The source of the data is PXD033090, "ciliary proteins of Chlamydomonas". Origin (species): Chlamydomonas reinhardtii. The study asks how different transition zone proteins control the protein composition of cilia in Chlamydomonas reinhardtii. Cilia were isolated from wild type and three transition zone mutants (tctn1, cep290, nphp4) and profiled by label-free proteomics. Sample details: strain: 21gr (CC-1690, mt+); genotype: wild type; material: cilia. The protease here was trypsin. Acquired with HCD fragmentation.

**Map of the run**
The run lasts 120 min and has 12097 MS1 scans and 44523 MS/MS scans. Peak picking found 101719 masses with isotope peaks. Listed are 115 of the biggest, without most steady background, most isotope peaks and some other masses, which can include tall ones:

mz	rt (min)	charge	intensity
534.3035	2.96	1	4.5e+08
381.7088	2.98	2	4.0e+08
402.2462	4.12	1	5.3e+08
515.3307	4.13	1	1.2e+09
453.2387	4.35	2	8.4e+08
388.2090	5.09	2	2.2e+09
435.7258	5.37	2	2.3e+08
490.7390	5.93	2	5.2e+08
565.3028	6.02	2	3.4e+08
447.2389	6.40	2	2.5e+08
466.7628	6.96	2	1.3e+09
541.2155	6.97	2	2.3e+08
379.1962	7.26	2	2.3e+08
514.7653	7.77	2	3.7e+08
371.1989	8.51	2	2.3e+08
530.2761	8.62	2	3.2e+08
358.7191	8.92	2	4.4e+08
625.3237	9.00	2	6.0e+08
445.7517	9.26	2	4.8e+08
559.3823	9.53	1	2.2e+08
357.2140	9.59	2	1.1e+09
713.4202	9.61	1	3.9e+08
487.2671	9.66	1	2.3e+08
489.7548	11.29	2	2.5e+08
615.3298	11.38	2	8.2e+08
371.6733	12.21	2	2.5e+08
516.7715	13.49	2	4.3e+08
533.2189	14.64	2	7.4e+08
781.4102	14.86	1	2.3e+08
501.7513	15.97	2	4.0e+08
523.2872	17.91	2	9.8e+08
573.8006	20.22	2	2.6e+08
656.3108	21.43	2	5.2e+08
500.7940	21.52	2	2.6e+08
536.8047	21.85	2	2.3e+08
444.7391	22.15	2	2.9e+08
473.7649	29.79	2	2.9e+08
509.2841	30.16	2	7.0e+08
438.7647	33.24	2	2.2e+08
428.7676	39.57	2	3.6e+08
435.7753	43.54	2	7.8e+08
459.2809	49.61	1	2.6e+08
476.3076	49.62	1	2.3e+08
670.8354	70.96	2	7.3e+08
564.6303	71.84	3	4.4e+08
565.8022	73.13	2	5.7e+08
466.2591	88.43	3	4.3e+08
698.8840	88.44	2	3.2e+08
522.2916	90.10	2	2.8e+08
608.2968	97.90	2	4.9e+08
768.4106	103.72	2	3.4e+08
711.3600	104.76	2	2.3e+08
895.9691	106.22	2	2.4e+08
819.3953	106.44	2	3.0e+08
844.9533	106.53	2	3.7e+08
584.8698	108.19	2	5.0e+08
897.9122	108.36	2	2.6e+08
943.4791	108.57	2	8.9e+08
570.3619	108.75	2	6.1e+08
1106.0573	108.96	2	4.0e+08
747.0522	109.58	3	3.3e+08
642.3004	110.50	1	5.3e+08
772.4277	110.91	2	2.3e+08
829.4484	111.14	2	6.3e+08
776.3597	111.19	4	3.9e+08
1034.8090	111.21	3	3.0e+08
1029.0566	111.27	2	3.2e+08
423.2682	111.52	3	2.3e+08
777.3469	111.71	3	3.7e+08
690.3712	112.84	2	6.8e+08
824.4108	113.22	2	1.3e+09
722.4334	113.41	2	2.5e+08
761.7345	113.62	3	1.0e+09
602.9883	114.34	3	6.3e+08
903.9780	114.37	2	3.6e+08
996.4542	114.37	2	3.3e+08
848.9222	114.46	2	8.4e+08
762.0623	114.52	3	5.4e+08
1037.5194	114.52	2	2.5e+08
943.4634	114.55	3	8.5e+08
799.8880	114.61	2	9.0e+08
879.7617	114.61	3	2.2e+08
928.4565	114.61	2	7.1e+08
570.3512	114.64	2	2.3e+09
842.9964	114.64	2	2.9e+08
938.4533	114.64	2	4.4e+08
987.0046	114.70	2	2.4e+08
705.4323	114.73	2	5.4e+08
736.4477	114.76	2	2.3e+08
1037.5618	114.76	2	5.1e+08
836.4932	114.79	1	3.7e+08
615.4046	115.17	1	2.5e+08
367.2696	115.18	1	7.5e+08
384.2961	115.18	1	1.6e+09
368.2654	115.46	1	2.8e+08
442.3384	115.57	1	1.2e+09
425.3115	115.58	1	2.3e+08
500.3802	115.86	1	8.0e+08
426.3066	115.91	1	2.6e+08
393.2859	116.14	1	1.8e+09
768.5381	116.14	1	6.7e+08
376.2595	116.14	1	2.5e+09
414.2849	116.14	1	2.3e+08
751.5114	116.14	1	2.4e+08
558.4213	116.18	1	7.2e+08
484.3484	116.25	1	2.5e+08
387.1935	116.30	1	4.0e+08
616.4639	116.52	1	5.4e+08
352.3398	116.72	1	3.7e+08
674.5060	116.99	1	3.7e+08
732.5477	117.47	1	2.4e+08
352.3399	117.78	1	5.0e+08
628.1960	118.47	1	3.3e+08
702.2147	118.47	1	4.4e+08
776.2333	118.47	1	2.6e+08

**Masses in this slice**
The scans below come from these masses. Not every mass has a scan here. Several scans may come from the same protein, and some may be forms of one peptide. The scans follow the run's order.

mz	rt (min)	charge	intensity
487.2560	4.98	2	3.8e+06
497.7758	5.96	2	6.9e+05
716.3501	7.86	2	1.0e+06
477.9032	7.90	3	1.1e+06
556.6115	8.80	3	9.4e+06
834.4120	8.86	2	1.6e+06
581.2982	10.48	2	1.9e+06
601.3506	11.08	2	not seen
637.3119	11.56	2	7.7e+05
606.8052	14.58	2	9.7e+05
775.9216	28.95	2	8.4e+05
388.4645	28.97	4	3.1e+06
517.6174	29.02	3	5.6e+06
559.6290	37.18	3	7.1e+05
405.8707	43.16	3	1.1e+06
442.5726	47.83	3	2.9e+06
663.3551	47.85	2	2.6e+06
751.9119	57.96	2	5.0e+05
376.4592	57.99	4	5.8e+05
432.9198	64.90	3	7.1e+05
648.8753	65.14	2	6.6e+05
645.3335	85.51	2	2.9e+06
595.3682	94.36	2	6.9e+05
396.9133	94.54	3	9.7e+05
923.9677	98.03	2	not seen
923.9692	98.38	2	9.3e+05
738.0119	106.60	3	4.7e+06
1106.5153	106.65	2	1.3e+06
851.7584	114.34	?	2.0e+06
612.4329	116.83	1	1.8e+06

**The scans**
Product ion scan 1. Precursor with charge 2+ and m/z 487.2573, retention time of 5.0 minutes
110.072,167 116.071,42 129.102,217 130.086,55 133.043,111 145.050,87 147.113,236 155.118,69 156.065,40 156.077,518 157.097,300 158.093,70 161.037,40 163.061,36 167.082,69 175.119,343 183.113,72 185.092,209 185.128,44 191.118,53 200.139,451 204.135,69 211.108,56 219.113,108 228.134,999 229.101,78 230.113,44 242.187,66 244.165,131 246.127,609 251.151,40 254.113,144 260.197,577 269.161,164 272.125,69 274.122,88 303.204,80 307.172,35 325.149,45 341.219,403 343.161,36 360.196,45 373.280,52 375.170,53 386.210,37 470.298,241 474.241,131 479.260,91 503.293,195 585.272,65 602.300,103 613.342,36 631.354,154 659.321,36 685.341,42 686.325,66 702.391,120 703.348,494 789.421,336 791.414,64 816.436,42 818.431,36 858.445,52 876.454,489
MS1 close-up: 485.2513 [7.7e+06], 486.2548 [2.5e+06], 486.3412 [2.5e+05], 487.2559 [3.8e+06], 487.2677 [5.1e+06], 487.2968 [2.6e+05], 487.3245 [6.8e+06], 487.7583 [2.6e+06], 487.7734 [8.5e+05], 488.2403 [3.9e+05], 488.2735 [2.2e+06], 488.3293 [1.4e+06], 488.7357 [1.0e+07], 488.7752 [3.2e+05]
Best hit: PSSAQSAAVR (near certain, 99%)
From: Uncharacterized protein (CHLRE_09g387912v5, A0A2K3DDV8)
Explained peaks: 175.119 is y1; 503.293 is y5; 631.354 is y6; 702.391 is y7; 789.421 is y8; 876.454 is y9; 185.092 is b2; 272.125 is b3; 343.161 is b4; 158.093 is y1-NH3; 613.342 is y6-H2O; 307.172 is y6-H2O²⁺; 386.210 is y8-H2O²⁺; 858.445 is y9-H2O; 167.082 is b2-H2O; 254.113 is b3-H2O; 325.149 is b4-H2O; 157.097 is a2; 230.113 is int(SAA)

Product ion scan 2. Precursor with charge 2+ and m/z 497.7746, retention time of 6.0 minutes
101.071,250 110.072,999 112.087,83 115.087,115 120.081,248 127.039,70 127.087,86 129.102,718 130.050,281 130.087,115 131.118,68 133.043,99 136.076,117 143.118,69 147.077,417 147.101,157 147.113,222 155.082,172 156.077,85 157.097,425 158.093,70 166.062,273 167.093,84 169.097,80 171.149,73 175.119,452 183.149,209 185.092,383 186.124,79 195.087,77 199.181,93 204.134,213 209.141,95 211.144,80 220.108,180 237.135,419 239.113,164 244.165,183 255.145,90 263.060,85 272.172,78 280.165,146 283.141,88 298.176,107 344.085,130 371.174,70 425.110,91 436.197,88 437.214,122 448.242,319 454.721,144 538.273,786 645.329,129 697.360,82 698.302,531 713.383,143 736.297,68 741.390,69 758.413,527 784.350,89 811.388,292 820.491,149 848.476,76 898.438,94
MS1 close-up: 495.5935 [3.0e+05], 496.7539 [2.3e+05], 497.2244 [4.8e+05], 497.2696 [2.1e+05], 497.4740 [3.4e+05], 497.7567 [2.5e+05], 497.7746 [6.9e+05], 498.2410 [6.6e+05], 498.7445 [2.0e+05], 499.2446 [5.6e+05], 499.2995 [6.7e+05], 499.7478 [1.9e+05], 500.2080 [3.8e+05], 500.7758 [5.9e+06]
Best hit: VHLRPSSAQ (near certain, 98%)
From: Uncharacterized protein (CHLRE_09g387912v5, A0A2K3DDV8)
Explained peaks: 147.077 is y1; 645.329 is y6; 758.413 is y7; 448.242 is y8²⁺; 237.135 is b2; 848.476 is b8; 130.050 is y1-NH3; 741.390 is y7-NH3; 209.141 is a2; 101.071 is immonium Q; 110.072 is immonium H; 112.087 is immonium R-NH3

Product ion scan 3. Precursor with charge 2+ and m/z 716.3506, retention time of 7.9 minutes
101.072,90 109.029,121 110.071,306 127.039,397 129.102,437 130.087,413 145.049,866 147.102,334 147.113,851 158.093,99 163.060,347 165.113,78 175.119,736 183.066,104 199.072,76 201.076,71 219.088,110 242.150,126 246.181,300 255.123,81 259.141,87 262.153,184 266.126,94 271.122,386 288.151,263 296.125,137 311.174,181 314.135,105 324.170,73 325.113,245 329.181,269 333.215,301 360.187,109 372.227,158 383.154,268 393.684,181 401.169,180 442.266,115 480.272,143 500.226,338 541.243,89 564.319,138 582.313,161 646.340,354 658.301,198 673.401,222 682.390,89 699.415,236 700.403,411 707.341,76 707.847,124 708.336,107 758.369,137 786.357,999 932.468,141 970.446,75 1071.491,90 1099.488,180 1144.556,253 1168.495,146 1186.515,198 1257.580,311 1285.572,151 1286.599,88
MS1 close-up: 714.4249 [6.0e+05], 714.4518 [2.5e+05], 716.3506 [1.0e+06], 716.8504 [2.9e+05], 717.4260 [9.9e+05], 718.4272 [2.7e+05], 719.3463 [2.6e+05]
Best hit: MRPDSAQPSESVK (near certain, 99%)
From: Uncharacterized protein (CHLRE_09g387912v5, A0A2K3DDV8)
Explained peaks: 147.113 is y1; 246.181 is y2; 333.215 is y3; 646.340 is y6; 932.468 is y9; 1144.556 is y11; 288.151 is b2; 500.226 is b4; 658.301 is b6; 786.357 is b7; 393.684 is b7²⁺; 970.446 is b9; 1099.488 is b10; 1186.515 is b11; 1285.572 is b12; 129.102 is y1-H2O; 130.087 is y1-NH3; 271.122 is b2-NH3; 541.243 is b10-H2O²⁺; 1168.495 is b11-H2O; 758.369 is a7; 1071.491 is a10; 707.341 is p-H2O²⁺; 707.847 is p-NH3²⁺; 296.125 is int(PSE-H2O); 314.135 is int(PSE); 401.169 is int(PSES); 101.072 is immonium Q

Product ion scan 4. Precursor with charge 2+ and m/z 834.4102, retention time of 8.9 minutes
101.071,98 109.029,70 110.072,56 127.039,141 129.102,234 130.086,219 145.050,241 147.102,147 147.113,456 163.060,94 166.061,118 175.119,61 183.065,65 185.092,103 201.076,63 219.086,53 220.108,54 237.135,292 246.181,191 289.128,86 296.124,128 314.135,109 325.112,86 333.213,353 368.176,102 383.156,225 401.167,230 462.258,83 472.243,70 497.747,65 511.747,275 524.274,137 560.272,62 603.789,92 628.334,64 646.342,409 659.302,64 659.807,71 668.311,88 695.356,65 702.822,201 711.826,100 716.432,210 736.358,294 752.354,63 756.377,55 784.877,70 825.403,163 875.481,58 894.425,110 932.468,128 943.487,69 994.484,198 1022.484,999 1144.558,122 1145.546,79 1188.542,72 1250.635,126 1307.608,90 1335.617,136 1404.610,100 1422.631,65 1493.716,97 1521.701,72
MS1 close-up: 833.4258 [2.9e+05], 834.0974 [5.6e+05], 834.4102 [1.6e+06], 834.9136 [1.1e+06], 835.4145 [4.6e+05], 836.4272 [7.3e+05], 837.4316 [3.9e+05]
Against scan 3, the neutral mass is about 236.12 Da heavier. Recurring here: that scan's y1, y2, y3, y6, y9 and y11. Shifted by that mass, divided by the ion's charge: scan 3's b2 to 524.274 (b4 here), b4 to 736.358 (b6 here), b6 to 894.425 (b8 here), b7 to 1022.484 (b9 here), b7²⁺ to 511.747 (b9²⁺ here).
Best hit: VHMRPDSAQPSESVK (near certain, 99%)
From: Uncharacterized protein (CHLRE_09g387912v5, A0A2K3DDV8)
Explained peaks: 147.113 is y1; 246.181 is y2; 333.213 is y3; 462.258 is y4; 646.342 is y6; 932.468 is y9; 1144.558 is y11; 784.877 is y14²⁺; 237.135 is b2; 368.176 is b3; 524.274 is b4; 736.358 is b6; 894.425 is b8; 1022.484 is b9; 511.747 is b9²⁺; 560.272 is b10²⁺; 603.789 is b11²⁺; 1335.617 is b12; 668.311 is b12²⁺; 1422.631 is b13; 711.826 is b13²⁺; 1521.701 is b14; 129.102 is y1-H2O; 130.086 is y1-NH3; 628.334 is y6-H2O; 659.302 is b12-H2O²⁺; 702.822 is b13-H2O²⁺; 752.354 is b14-H2O²⁺; 994.484 is a9; 1493.716 is a14; 825.403 is p-H2O²⁺; 185.092 is int(PS); 296.124 is int(PSE-H2O); 314.135 is int(PSE); 401.167 is int(PSES); 101.071 is immonium Q; 110.072 is immonium H; 659.807 is b12-H2O²⁺+i

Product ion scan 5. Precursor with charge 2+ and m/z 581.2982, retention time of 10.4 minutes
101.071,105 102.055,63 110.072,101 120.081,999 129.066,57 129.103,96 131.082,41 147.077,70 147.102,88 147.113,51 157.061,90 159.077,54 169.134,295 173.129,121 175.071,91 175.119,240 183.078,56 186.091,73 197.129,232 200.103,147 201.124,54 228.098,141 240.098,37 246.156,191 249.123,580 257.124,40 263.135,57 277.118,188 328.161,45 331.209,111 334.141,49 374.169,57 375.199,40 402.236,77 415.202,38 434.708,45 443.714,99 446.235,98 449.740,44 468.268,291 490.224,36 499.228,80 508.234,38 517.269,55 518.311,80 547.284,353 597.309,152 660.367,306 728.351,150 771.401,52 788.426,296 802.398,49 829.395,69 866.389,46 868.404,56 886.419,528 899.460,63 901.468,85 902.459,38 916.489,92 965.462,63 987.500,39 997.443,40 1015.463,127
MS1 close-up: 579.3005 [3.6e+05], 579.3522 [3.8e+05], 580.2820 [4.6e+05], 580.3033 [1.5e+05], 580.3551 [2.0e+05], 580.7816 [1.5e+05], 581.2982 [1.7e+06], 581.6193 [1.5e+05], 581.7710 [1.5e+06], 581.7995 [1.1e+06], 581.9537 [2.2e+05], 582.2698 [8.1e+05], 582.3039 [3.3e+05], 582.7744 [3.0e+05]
Best hit: SSAQQITAEAR (near certain, 99%)
From: Uncharacterized protein (CHLRE_04g221400v5, A8ISV8)
Explained peaks: 175.119 is y1; 246.156 is y2; 375.199 is y3; 446.235 is y4; 547.284 is y5; 660.367 is y6; 788.426 is y7; 916.489 is y8; 175.071 is b2; 374.169 is b4; 771.401 is y7-NH3; 899.460 is y8-NH3; 449.740 is y8-H2O²⁺; 157.061 is b2-H2O; 228.098 is b3-H2O; 147.077 is a2; 328.161 is int(AQQ); 101.071 is immonium Q; 102.055 is immonium E
Probable second peptide in the scan: FEGTMEHGVR, charge 2, m/z 581.77; its peaks: 277.118 is b2; 331.209 is y3; 334.141 is b3; 468.268 is y4; 597.309 is y5; 728.351 is y6; 829.395 is y7; 886.419 is y8; 1015.463 is y9

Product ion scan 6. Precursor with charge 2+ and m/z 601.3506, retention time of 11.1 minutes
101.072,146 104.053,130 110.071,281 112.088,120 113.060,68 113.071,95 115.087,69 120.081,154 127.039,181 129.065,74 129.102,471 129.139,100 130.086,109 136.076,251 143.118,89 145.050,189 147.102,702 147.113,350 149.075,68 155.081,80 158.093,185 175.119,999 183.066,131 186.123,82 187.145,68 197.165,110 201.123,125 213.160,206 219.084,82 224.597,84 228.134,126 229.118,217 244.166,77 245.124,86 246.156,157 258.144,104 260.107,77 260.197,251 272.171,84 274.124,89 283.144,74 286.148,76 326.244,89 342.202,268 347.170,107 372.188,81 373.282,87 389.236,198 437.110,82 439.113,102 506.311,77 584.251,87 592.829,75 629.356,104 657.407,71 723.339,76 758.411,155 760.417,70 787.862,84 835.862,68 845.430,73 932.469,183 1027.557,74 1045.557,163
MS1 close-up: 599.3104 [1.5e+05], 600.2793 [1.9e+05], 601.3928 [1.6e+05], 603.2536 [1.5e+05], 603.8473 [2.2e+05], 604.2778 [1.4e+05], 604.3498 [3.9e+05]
Best hit: none found

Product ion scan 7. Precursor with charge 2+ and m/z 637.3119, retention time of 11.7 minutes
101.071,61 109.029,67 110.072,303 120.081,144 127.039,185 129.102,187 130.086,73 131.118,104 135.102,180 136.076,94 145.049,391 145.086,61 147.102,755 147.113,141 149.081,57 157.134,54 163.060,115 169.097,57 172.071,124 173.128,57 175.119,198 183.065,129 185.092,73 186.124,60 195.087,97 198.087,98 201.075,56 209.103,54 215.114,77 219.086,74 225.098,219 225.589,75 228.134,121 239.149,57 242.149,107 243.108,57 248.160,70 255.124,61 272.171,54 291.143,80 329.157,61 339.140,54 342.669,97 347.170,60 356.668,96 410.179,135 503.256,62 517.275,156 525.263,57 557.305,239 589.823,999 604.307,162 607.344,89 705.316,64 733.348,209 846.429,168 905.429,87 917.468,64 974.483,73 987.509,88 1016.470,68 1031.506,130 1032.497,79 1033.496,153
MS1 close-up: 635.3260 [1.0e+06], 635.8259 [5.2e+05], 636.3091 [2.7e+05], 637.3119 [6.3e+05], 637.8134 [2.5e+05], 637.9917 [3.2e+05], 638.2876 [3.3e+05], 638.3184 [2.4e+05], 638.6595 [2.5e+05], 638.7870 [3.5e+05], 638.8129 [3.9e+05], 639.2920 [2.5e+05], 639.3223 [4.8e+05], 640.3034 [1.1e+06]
Best hit: GGGAGGALESPTSGR (near certain, 99%)
From: Uncharacterized protein (CHLRE_10g430650v5, A0A2K3D9U7)
Explained peaks: 175.119 is y1; 517.275 is y5; 604.307 is y6; 733.348 is y7; 846.429 is y8; 917.468 is y9; 974.483 is y10; 1031.506 is y11; 172.071 is b3; 243.108 is b4; 215.114 is y2-NH3; 225.098 is b4-H2O; 339.140 is b6-H2O; 410.179 is b7-H2O; 242.149 is int(GAL)

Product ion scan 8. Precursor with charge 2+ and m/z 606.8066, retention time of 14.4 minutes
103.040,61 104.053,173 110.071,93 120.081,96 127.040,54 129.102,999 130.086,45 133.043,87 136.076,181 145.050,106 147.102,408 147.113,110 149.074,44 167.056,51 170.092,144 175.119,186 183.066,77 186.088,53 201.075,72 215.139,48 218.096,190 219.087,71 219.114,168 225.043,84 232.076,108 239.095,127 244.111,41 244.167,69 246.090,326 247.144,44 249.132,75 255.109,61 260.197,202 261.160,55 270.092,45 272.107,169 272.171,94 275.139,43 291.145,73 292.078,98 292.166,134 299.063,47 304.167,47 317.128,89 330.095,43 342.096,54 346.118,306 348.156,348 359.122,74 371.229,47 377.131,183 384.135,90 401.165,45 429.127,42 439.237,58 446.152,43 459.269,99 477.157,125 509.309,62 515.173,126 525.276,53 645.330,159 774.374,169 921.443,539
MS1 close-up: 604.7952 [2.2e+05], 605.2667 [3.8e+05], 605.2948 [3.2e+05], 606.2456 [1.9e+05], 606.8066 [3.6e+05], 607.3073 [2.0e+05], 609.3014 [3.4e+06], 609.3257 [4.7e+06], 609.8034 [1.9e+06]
Best hit: YKFEGEAAAAR (very likely, 95%)
From: Cilia- and flagella-associated protein 43 (CHLRE_08g374700v5, A0A2K3DHL8)
Explained peaks: 175.119 is y1; 459.269 is y5; 645.330 is y7; 774.374 is y8; 921.443 is y9; 525.276 is y10²⁺; 292.166 is b2; 439.237 is b3; 275.139 is b2-NH3; 120.081 is immonium F; 136.076 is immonium Y

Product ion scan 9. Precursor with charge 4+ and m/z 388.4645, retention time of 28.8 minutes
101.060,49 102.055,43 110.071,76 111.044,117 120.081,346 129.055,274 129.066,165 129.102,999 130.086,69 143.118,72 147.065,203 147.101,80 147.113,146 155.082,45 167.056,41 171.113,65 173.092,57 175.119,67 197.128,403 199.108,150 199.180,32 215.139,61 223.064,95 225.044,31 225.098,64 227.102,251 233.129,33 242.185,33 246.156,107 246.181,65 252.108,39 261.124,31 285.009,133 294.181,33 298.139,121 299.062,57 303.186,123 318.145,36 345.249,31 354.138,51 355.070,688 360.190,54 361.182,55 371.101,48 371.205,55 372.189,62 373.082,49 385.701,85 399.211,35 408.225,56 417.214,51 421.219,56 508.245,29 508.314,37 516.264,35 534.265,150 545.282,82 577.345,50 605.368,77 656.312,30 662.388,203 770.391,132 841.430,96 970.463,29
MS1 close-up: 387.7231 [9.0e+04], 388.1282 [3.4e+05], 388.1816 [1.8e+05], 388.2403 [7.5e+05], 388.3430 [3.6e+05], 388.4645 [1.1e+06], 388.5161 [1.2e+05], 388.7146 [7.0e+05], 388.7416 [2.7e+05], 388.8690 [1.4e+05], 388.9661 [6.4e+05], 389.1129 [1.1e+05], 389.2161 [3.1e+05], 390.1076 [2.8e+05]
Best hit: EIIKPEAPQHNFK (near certain, 99%)
From: CBS domain-containing protein (CHLRE_12g528000v5, A8J5B8)
Explained peaks: 147.113 is y1; 294.181 is y2; 408.225 is y3; 545.282 is y4; 770.391 is y6; 385.701 is y6²⁺; 841.430 is y7; 421.219 is y7²⁺; 970.463 is y8; 534.265 is y9²⁺; 399.211 is y10³⁺; 129.102 is y1-H2O; 130.086 is y1-NH3; 656.312 is y5-NH3; 102.055 is a1; 215.139 is a2; 298.139 is int(PEA); 110.071 is immonium H; 120.081 is immonium F

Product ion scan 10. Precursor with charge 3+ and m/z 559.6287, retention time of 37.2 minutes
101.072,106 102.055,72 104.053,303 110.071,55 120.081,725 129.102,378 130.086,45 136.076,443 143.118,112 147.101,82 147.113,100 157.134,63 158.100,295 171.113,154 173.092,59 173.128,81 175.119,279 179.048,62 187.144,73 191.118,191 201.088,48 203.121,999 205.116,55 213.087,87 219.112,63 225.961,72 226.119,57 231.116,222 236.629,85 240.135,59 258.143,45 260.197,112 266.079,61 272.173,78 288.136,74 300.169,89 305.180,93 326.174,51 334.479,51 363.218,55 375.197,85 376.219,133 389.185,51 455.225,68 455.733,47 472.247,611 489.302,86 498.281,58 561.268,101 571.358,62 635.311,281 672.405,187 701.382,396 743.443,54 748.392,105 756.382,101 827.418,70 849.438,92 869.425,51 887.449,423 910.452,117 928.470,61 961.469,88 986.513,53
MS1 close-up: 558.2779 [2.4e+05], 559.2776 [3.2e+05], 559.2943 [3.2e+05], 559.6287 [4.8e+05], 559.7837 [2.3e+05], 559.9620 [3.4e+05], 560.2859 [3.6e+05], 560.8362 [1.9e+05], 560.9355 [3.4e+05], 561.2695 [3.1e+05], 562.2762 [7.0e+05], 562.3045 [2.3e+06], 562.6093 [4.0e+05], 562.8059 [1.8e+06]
Best hit: KVEQAEAATLYPAER with an M+1 precursor (near certain, 99%)
From: Cilia- and flagella-associated protein 43 (CHLRE_08g374700v5, A0A2K3DHL8)
Explained peaks: 175.119 is y1; 375.197 is y3; 472.247 is y4; 236.629 is y4²⁺; 635.311 is y5; 748.392 is y6; 849.438 is y7; 756.382 is b7; 827.418 is b8; 928.470 is b9; 455.225 is y4-NH3; 910.452 is b9-H2O; 455.733 is b9-H2O²⁺; 101.072 is immonium Q; 102.055 is immonium E; 136.076 is immonium Y

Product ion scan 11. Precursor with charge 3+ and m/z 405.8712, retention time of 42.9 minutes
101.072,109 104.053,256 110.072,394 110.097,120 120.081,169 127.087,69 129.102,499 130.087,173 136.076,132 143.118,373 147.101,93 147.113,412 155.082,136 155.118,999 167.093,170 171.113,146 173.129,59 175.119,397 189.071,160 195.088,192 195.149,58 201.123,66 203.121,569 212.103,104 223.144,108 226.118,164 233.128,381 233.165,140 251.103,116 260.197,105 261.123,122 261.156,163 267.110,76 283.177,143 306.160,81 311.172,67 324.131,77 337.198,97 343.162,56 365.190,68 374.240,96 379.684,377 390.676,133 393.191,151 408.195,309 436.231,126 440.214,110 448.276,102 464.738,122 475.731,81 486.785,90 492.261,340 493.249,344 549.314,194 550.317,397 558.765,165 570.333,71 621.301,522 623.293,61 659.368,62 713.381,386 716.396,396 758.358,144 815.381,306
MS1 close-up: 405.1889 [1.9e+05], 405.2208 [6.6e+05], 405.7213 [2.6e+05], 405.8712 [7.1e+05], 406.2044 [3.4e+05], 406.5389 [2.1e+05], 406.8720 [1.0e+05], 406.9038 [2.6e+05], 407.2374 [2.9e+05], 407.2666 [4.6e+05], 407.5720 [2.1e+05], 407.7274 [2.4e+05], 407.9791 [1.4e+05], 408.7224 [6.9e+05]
Best hit: VMGLGHEVSMR (near certain, 99%)
From: Cilia- and flagella-associated protein 43 (CHLRE_08g374700v5, A0A2K3DHL8)
Explained peaks: 175.119 is y1; 306.160 is y2; 393.191 is y3; 492.261 is y4; 621.301 is y5; 758.358 is y6; 379.684 is y6²⁺; 815.381 is y7; 408.195 is y7²⁺; 464.738 is y8²⁺; 493.249 is y9²⁺; 558.765 is y10²⁺; 203.121 is a2; 324.131 is int(GHE); 365.190 is int(GLGH); 104.053 is immonium M; 110.072 is immonium H

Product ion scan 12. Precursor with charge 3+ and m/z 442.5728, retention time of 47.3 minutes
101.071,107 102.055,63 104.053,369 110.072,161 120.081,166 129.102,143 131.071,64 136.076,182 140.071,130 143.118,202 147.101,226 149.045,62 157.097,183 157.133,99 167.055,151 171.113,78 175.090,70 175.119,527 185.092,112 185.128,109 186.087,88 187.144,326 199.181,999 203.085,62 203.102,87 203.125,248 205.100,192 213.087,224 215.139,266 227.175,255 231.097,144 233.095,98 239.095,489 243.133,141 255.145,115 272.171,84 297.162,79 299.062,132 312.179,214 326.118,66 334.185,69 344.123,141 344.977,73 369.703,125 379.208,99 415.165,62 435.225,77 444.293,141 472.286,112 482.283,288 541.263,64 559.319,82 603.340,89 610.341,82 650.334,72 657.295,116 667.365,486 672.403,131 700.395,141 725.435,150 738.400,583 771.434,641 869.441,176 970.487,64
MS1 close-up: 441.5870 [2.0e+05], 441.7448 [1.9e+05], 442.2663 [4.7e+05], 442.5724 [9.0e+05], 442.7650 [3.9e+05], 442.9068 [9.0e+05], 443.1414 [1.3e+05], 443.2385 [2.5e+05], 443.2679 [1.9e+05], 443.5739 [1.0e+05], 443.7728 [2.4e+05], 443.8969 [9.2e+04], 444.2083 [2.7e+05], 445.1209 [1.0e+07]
Best hit: LLETMAGQGLHR (near certain, 99%)
From: CBS domain-containing protein (CHLRE_12g528000v5, A8J5B8)
Explained peaks: 175.119 is y1; 312.179 is y2; 482.283 is y4; 610.341 is y5; 667.365 is y6; 334.185 is y6²⁺; 738.400 is y7; 369.703 is y7²⁺; 869.441 is y8; 435.225 is y8²⁺; 970.487 is y9; 227.175 is b2; 297.162 is y5-NH3²⁺; 650.334 is y6-NH3; 541.263 is y10-H2O²⁺; 199.181 is a2; 143.118 is int(GL-CO); 171.113 is int(GL); 175.090 is int(MA-CO); 186.087 is int(GQ); 203.085 is int(MA); 203.102 is int(ET-CO); 205.100 is int(TM-CO); 213.087 is int(ET-H2O); 215.139 is int(LE-CO); 231.097 is int(ET); 233.095 is int(TM); 243.133 is int(LE); 101.071 is immonium Q; 102.055 is immonium E; 104.053 is immonium M; 110.072 is immonium H

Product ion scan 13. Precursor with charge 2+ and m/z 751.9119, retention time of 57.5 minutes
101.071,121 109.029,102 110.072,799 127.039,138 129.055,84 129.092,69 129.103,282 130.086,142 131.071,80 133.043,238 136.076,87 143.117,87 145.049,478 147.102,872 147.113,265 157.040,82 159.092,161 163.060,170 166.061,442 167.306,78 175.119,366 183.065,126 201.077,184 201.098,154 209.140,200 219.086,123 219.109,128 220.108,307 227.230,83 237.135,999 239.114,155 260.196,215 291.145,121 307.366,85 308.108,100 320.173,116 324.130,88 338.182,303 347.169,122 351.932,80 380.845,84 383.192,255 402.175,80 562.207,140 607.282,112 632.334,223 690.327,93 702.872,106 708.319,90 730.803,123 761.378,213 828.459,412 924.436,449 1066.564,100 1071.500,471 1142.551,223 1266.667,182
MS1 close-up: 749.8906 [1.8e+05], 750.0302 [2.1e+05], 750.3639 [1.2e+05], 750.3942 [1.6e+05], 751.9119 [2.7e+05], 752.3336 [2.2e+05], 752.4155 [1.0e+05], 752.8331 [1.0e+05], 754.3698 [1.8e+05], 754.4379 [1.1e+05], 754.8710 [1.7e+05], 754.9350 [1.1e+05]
Best hit: VHTVTHPGDLWLK (near certain, 99%)
From: CBS domain-containing protein (CHLRE_12g528000v5, A8J5B8)
Explained peaks: 147.113 is y1; 260.196 is y2; 828.459 is y7; 1066.564 is y9; 237.135 is b2; 338.182 is b3; 129.103 is y1-H2O; 130.086 is y1-NH3; 320.173 is b3-H2O; 209.140 is a2; 383.192 is int(PGDL); 110.072 is immonium H; 159.092 is immonium W
Probable second peptide in the scan: GGSC[Carbamidomethyl]AFYESEQLR, charge 2, m/z 752.33; its peaks: 175.119 is y1; 632.334 is y5; 761.378 is y6; 924.436 is y7; 1142.551 is y9

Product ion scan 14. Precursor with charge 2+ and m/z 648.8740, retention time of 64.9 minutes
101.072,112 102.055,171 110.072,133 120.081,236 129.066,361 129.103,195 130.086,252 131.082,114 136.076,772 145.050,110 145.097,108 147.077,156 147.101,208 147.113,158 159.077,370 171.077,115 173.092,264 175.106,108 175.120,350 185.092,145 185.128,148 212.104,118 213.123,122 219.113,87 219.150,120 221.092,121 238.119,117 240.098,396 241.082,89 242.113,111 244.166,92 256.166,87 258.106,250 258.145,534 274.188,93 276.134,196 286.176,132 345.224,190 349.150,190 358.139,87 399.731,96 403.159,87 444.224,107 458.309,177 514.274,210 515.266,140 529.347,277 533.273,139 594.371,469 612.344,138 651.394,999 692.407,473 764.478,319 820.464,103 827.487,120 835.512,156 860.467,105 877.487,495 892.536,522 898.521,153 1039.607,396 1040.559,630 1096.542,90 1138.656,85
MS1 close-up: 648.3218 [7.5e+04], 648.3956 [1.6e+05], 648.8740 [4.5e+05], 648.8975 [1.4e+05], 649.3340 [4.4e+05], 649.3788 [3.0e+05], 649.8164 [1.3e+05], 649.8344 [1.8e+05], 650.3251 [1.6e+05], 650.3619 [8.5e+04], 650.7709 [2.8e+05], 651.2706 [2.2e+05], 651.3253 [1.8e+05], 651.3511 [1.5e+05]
Best hit: SAVFGAIGPPRPK (near certain, 99%)
From: Cilia- and flagella-associated protein 43 (CHLRE_08g374700v5, A0A2K3DHL8)
Explained peaks: 147.113 is y1; 244.166 is y2; 594.371 is y5; 651.394 is y6; 764.478 is y7; 835.512 is y8; 892.536 is y9; 1039.607 is y10; 159.077 is b2; 258.145 is b3; 533.273 is b6; 129.103 is y1-H2O; 130.086 is y1-NH3; 444.224 is b5-H2O; 515.266 is b6-H2O; 131.082 is a2; 276.134 is int(FGA); 120.081 is immonium F
Probable second peptide in the scan: EQYGQYALAVR, charge 2, m/z 649.33; its peaks: 175.120 is y1; 274.188 is y2; 345.224 is y3; 458.309 is y4; 529.347 is y5; 692.407 is y6; 820.464 is y7; 877.487 is y8; 1040.559 is y9

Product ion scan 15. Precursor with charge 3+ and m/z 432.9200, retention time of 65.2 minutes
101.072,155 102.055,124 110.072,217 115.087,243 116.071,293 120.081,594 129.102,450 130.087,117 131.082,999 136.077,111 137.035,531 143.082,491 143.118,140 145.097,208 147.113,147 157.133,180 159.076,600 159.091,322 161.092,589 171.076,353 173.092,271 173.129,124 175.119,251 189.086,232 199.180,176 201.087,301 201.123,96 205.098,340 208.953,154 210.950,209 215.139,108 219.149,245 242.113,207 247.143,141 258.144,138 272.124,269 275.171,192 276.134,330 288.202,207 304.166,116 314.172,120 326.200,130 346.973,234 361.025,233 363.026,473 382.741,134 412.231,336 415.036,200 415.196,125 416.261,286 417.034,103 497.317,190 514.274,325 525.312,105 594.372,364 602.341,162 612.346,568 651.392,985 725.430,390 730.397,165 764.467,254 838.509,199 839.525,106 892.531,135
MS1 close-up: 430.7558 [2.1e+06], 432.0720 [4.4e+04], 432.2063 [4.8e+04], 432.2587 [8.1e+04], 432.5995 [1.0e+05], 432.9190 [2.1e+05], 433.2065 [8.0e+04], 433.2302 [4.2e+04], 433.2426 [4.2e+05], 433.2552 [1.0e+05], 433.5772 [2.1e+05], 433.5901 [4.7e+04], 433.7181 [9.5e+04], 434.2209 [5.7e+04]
The same neutral mass as scan 14, in a different charge state and at about the same time. Shared peaks include that scan's b2, b3, y1, y5, y6, y7 and y9.
Best hit: SAVFGAIGPPRPK (near certain, 99%)
From: Cilia- and flagella-associated protein 43 (CHLRE_08g374700v5, A0A2K3DHL8)
Explained peaks: 147.113 is y1; 497.317 is y4; 594.372 is y5; 651.392 is y6; 326.200 is y6²⁺; 764.467 is y7; 382.741 is y7²⁺; 892.531 is y9; 159.076 is b2; 258.144 is b3; 129.102 is y1-H2O; 130.087 is y1-NH3; 131.082 is a2; 276.134 is int(FGA); 304.166 is int(VFG); 120.081 is immonium F
Probable second peptide in the scan: TSAAELLSLHGAK, charge 3, m/z 433.24; its peaks: 189.086 is b2; 275.171 is y3; 412.231 is y4; 525.312 is y5; 612.346 is y6; 725.430 is y7; 838.509 is y8

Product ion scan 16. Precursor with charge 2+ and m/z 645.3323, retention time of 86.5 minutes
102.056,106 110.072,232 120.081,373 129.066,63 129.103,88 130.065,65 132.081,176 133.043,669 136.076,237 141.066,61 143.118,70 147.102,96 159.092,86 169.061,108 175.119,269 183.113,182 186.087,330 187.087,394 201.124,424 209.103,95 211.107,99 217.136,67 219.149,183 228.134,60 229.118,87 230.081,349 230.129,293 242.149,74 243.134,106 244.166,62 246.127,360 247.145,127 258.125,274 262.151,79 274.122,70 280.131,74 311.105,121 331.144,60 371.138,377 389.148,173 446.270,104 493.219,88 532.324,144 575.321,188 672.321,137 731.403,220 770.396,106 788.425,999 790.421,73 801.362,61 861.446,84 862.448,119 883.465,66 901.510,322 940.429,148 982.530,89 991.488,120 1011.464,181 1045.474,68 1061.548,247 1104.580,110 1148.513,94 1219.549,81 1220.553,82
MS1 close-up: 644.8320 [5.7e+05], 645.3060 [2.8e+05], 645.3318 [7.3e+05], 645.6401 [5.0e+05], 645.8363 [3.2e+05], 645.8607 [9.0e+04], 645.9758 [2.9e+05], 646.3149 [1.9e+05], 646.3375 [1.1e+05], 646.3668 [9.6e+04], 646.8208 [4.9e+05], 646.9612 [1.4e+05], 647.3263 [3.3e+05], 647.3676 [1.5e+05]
Best hit: EVC[Carbamidomethyl]LGGVEALSR (near certain, 99%)
From: Cilia- and flagella-associated protein 43 (CHLRE_08g374700v5, A0A2K3DHL8)
Explained peaks: 175.119 is y1; 262.151 is y2; 446.270 is y4; 575.321 is y5; 731.403 is y7; 788.425 is y8; 901.510 is y9; 1061.548 is y10; 229.118 is b2; 389.148 is b3; 211.107 is b2-H2O; 371.138 is b3-H2O; 102.056 is a1; 201.124 is a2; 228.134 is int(LGG); 331.144 is int(C[Carbamidomethyl]LG); 133.043 is immonium C(cam)

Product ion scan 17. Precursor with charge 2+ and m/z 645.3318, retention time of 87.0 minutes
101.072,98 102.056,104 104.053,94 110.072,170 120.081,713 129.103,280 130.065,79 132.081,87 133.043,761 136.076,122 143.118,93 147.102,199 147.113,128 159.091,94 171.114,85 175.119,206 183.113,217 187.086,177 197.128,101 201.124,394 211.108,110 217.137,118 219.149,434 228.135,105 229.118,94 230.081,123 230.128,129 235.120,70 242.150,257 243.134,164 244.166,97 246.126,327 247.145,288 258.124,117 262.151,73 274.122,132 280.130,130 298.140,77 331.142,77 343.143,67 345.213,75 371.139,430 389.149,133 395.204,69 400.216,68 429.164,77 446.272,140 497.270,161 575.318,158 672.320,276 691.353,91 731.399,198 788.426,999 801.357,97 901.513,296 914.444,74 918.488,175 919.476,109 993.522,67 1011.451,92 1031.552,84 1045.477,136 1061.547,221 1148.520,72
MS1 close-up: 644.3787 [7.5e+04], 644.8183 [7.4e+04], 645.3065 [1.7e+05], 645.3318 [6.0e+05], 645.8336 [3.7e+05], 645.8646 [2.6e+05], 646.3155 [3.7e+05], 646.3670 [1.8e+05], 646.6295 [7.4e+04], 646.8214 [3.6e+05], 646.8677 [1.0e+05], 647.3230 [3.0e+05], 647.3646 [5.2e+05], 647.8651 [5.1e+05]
Same precursor as scan 16. The peaks in common include scan 16's y1, y2, y4, y5, y7, y8, y9 and y10.
Best hit: EVC[Carbamidomethyl]LGGVEALSR (near certain, 99%)
From: Cilia- and flagella-associated protein 43 (CHLRE_08g374700v5, A0A2K3DHL8)
Explained peaks: 175.119 is y1; 262.151 is y2; 446.272 is y4; 575.318 is y5; 731.399 is y7; 788.426 is y8; 901.513 is y9; 1061.547 is y10; 229.118 is b2; 389.149 is b3; 211.108 is b2-H2O; 371.139 is b3-H2O; 102.056 is a1; 201.124 is a2; 228.135 is int(LGG); 331.142 is int(C[Carbamidomethyl]LG); 133.043 is immonium C(cam)

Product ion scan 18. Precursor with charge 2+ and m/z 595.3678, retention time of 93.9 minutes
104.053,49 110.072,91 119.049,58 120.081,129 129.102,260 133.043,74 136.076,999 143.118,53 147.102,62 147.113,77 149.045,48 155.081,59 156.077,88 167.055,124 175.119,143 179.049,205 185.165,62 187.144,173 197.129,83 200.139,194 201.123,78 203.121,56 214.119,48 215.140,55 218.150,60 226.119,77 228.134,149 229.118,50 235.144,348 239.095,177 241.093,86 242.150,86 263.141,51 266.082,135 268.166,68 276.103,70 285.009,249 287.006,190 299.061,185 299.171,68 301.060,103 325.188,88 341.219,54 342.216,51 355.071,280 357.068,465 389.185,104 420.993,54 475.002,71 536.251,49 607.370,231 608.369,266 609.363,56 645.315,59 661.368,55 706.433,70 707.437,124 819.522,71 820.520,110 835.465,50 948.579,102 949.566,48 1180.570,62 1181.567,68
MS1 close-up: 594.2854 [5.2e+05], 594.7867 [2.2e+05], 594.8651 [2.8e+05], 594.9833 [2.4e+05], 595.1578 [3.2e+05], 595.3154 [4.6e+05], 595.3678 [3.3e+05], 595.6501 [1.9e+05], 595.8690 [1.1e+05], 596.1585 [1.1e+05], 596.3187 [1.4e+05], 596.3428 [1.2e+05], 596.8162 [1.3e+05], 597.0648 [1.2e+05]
Best hit: AGLGALVPVHVR with an M+1 precursor (very likely, 90%)
From: Cilia- and flagella-associated protein 43 (CHLRE_08g374700v5, A0A2K3DHL8)
Explained peaks: 175.119 is y1; 607.370 is y5; 706.433 is y6; 819.522 is y7; 242.150 is b3; 299.171 is b4; 110.072 is immonium H; 608.369 is y5+i; 707.437 is y6+i; 820.520 is y7+i

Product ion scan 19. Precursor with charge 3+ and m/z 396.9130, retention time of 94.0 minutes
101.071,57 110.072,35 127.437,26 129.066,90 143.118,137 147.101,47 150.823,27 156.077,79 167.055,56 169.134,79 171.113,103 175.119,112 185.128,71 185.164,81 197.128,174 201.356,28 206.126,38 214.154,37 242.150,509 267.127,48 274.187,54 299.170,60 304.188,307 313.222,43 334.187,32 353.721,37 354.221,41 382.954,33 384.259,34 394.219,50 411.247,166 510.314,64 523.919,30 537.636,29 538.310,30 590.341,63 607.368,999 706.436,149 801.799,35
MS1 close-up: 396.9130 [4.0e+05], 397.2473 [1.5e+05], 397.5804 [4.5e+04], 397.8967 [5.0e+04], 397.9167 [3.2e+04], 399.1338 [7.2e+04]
Best hit: AGLGALVPVHVR (near certain, 99%)
From: Cilia- and flagella-associated protein 43 (CHLRE_08g374700v5, A0A2K3DHL8)
Explained peaks: 175.119 is y1; 274.187 is y2; 411.247 is y3; 206.126 is y3²⁺; 510.314 is y4; 607.368 is y5; 304.188 is y5²⁺; 706.436 is y6; 353.721 is y6²⁺; 129.066 is b2; 242.150 is b3; 299.170 is b4; 394.219 is y3-NH3; 590.341 is y5-NH3; 101.071 is a2; 214.154 is a3; 143.118 is int(GL-CO); 169.134 is int(VP-CO); 171.113 is int(GL); 185.128 is int(AL); 197.128 is int(VP); 334.187 is int(PVH); 110.072 is immonium H

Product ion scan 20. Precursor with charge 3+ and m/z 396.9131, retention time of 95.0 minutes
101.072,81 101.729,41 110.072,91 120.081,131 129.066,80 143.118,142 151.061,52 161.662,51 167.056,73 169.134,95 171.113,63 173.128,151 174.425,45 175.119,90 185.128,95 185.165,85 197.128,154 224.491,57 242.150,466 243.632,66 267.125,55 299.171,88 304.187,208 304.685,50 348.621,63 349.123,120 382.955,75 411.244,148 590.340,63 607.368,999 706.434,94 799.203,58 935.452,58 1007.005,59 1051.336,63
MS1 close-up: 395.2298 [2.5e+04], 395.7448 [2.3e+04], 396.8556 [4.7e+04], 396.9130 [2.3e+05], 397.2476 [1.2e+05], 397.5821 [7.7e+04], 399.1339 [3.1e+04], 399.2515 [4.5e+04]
The same precursor as scan 19. Recurring here: scan 19's b2, b3, b4, y1, y3, y5, y5²⁺ and y6.
Best hit: AGLGALVPVHVR (near certain, 99%)
From: Cilia- and flagella-associated protein 43 (CHLRE_08g374700v5, A0A2K3DHL8)
Explained peaks: 175.119 is y1; 411.244 is y3; 607.368 is y5; 304.187 is y5²⁺; 706.434 is y6; 129.066 is b2; 242.150 is b3; 299.171 is b4; 590.340 is y5-NH3; 101.072 is a2; 143.118 is int(GL-CO); 169.134 is int(VP-CO); 171.113 is int(GL); 185.128 is int(AL); 197.128 is int(VP); 110.072 is immonium H

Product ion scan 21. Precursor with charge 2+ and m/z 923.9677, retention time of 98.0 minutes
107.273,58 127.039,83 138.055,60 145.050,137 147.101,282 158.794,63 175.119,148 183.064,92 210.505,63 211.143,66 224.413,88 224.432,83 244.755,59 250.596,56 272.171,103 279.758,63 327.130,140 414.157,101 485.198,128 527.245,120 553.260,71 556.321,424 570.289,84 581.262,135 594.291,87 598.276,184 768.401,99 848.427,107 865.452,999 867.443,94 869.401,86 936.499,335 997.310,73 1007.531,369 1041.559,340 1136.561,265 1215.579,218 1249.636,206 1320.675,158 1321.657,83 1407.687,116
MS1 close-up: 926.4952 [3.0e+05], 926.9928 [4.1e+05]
Best hit: LPDNSALEAAPPDGNLPR (near certain, 99%)
From: Cilia- and flagella-associated protein 43 (CHLRE_08g374700v5, A0A2K3DHL8)
Explained peaks: 175.119 is y1; 272.171 is y2; 556.321 is y5; 768.401 is y7; 865.452 is y8; 936.499 is y9; 1007.531 is y10; 1136.561 is y11; 1249.636 is y12; 1320.675 is y13; 867.443 is y17²⁺; 211.143 is b2; 527.245 is b5; 598.276 is b6; 848.427 is y8-NH3; 581.262 is b6-NH3; 570.289 is a6; 327.130 is int(PDN); 485.198 is int(PDNSA); 594.291 is int(PPDGNL)

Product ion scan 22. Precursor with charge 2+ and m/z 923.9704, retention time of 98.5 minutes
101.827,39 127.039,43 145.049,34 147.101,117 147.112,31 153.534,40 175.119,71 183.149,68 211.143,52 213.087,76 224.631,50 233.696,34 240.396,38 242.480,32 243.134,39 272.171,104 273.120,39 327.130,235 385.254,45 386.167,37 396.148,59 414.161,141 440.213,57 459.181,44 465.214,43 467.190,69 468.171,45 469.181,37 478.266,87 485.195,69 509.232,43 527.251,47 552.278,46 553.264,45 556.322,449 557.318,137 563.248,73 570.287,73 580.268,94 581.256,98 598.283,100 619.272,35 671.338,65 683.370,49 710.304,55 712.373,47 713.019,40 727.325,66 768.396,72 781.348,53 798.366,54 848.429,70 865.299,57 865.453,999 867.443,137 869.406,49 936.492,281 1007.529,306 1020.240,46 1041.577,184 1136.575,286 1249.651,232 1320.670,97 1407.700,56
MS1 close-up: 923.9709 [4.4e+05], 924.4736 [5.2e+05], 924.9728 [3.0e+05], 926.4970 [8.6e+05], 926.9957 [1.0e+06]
The same precursor as scan 21. Recurring here: that scan's y7, y8, y9, y10, y11, y12, y13 and y17²⁺.
Best hit: LPDNSALEAAPPDGNLPR (near certain, 99%)
From: Cilia- and flagella-associated protein 43 (CHLRE_08g374700v5, A0A2K3DHL8)
Explained peaks: 175.119 is y1; 272.171 is y2; 385.254 is y3; 556.322 is y5; 671.338 is y6; 768.396 is y7; 865.453 is y8; 936.492 is y9; 1007.529 is y10; 1136.575 is y11; 1249.651 is y12; 1320.670 is y13; 1407.700 is y14; 867.443 is y17²⁺; 211.143 is b2; 440.213 is b4; 527.251 is b5; 598.283 is b6; 848.429 is y8-NH3; 509.232 is b5-H2O; 580.268 is b6-H2O; 581.256 is b6-NH3; 183.149 is a2; 570.287 is a6; 213.087 is int(PD); 243.134 is int(LE); 273.120 is int(NSA); 327.130 is int(PDN); 414.161 is int(PDNS); 485.195 is int(PDNSA)

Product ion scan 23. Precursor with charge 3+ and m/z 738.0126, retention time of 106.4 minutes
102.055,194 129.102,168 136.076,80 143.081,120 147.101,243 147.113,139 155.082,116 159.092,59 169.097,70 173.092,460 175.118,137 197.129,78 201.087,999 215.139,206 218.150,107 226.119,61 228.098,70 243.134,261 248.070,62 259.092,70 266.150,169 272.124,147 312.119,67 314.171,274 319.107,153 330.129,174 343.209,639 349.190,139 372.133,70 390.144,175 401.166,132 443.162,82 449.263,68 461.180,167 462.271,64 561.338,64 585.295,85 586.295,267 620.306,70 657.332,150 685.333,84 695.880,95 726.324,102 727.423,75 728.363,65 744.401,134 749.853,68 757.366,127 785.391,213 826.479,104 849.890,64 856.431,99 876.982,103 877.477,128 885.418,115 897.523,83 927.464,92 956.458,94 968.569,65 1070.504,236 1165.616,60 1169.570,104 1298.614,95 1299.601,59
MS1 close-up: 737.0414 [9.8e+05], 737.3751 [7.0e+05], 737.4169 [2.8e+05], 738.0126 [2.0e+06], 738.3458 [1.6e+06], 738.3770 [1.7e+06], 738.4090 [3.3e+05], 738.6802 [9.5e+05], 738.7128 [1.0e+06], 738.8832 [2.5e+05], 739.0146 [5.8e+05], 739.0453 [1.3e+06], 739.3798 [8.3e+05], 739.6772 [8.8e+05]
Best hit: AELEAAEEAEVNAQHAAEMAK (near certain, 99%)
From: Uncharacterized protein (CHLRE_09g387912v5, A0A2K3DDV8)
Explained peaks: 147.113 is y1; 218.150 is y2; 349.190 is y3; 620.306 is y6; 757.366 is y7; 885.418 is y8; 956.458 is y9; 1070.504 is y10; 1169.570 is y11; 1298.614 is y12; 685.333 is y13²⁺; 749.853 is y14²⁺; 849.890 is y16²⁺; 201.087 is b2; 314.171 is b3; 585.295 is b6; 129.102 is y1-H2O; 173.092 is a2; 272.124 is int(EAA); 312.119 is int(AEE-H2O); 330.129 is int(AEE); 401.166 is int(EAAE); 102.055 is immonium E

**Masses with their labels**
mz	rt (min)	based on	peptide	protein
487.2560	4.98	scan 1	PSSAQSAAVR	Uncharacterized protein (A0A2K3DDV8)
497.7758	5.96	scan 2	VHLRPSSAQ	Uncharacterized protein (A0A2K3DDV8)
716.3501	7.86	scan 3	MRPDSAQPSESVK	Uncharacterized protein (A0A2K3DDV8)
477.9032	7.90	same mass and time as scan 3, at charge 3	MRPDSAQPSESVK	Uncharacterized protein (A0A2K3DDV8)
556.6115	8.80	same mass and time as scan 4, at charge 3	VHMRPDSAQPSESVK	Uncharacterized protein (A0A2K3DDV8)
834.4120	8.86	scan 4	VHMRPDSAQPSESVK	Uncharacterized protein (A0A2K3DDV8)
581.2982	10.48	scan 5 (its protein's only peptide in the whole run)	SSAQQITAEAR	Uncharacterized protein (A8ISV8) (rests on one peptide)
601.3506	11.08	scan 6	unassigned	-
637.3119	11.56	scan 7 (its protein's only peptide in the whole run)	GGGAGGALESPTSGR	Uncharacterized protein (A0A2K3D9U7) (rests on one peptide)
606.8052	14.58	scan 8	YKFEGEAAAAR	Cilia- and flagella-associated protein 43 (A0A2K3DHL8)
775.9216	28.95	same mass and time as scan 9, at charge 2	EIIKPEAPQHNFK	CBS domain-containing protein (A8J5B8)
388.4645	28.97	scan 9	EIIKPEAPQHNFK	CBS domain-containing protein (A8J5B8)
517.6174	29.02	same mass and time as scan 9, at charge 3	EIIKPEAPQHNFK	CBS domain-containing protein (A8J5B8)
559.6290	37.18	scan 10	KVEQAEAATLYPAER with an M+1 precursor	Cilia- and flagella-associated protein 43 (A0A2K3DHL8)
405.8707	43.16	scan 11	VMGLGHEVSMR	Cilia- and flagella-associated protein 43 (A0A2K3DHL8)
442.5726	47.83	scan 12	LLETMAGQGLHR	CBS domain-containing protein (A8J5B8)
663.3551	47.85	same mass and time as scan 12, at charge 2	LLETMAGQGLHR	CBS domain-containing protein (A8J5B8)
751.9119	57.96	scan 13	VHTVTHPGDLWLK	CBS domain-containing protein (A8J5B8)
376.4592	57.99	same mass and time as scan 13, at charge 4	VHTVTHPGDLWLK	CBS domain-containing protein (A8J5B8)
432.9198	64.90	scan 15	SAVFGAIGPPRPK	Cilia- and flagella-associated protein 43 (A0A2K3DHL8)
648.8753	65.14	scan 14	SAVFGAIGPPRPK	Cilia- and flagella-associated protein 43 (A0A2K3DHL8)
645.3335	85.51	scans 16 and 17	EVC[Carbamidomethyl]LGGVEALSR	Cilia- and flagella-associated protein 43 (A0A2K3DHL8)
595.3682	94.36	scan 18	AGLGALVPVHVR with an M+1 precursor	Cilia- and flagella-associated protein 43 (A0A2K3DHL8)
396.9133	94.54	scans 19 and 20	AGLGALVPVHVR	Cilia- and flagella-associated protein 43 (A0A2K3DHL8)
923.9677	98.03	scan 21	LPDNSALEAAPPDGNLPR	Cilia- and flagella-associated protein 43 (A0A2K3DHL8)
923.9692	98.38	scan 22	LPDNSALEAAPPDGNLPR	Cilia- and flagella-associated protein 43 (A0A2K3DHL8)
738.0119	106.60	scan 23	AELEAAEEAEVNAQHAAEMAK	Uncharacterized protein (A0A2K3DDV8)
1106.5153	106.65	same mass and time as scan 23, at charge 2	AELEAAEEAEVNAQHAAEMAK	Uncharacterized protein (A0A2K3DDV8)
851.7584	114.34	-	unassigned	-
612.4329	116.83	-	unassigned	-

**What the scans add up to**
- Scans 1, 2, 3, 4 and 23: 5 peptides of Uncharacterized protein (CHLRE_09g387912v5, A0A2K3DDV8). These scans cover residues 803-816, 1403-1417 and 1466-1486 of its 1492 residues.
- Scans 8, 10, 11, 14, 15, 16, 17, 18, 19, 20, 21 and 22: 7 peptides of Cilia- and flagella-associated protein 43 (CHLRE_08g374700v5, A0A2K3DHL8). These scans cover residues 750-760, 801-818, 1118-1130, 1135-1146, 1258-1269, 1291-1301 and 1332-1346 of its 2630 residues.
- Scans 9, 12 and 13: 3 peptides of CBS domain-containing protein (CHLRE_12g528000v5, A8J5B8). These scans cover residues 113-125, 334-345 and 367-379 of its 409 residues.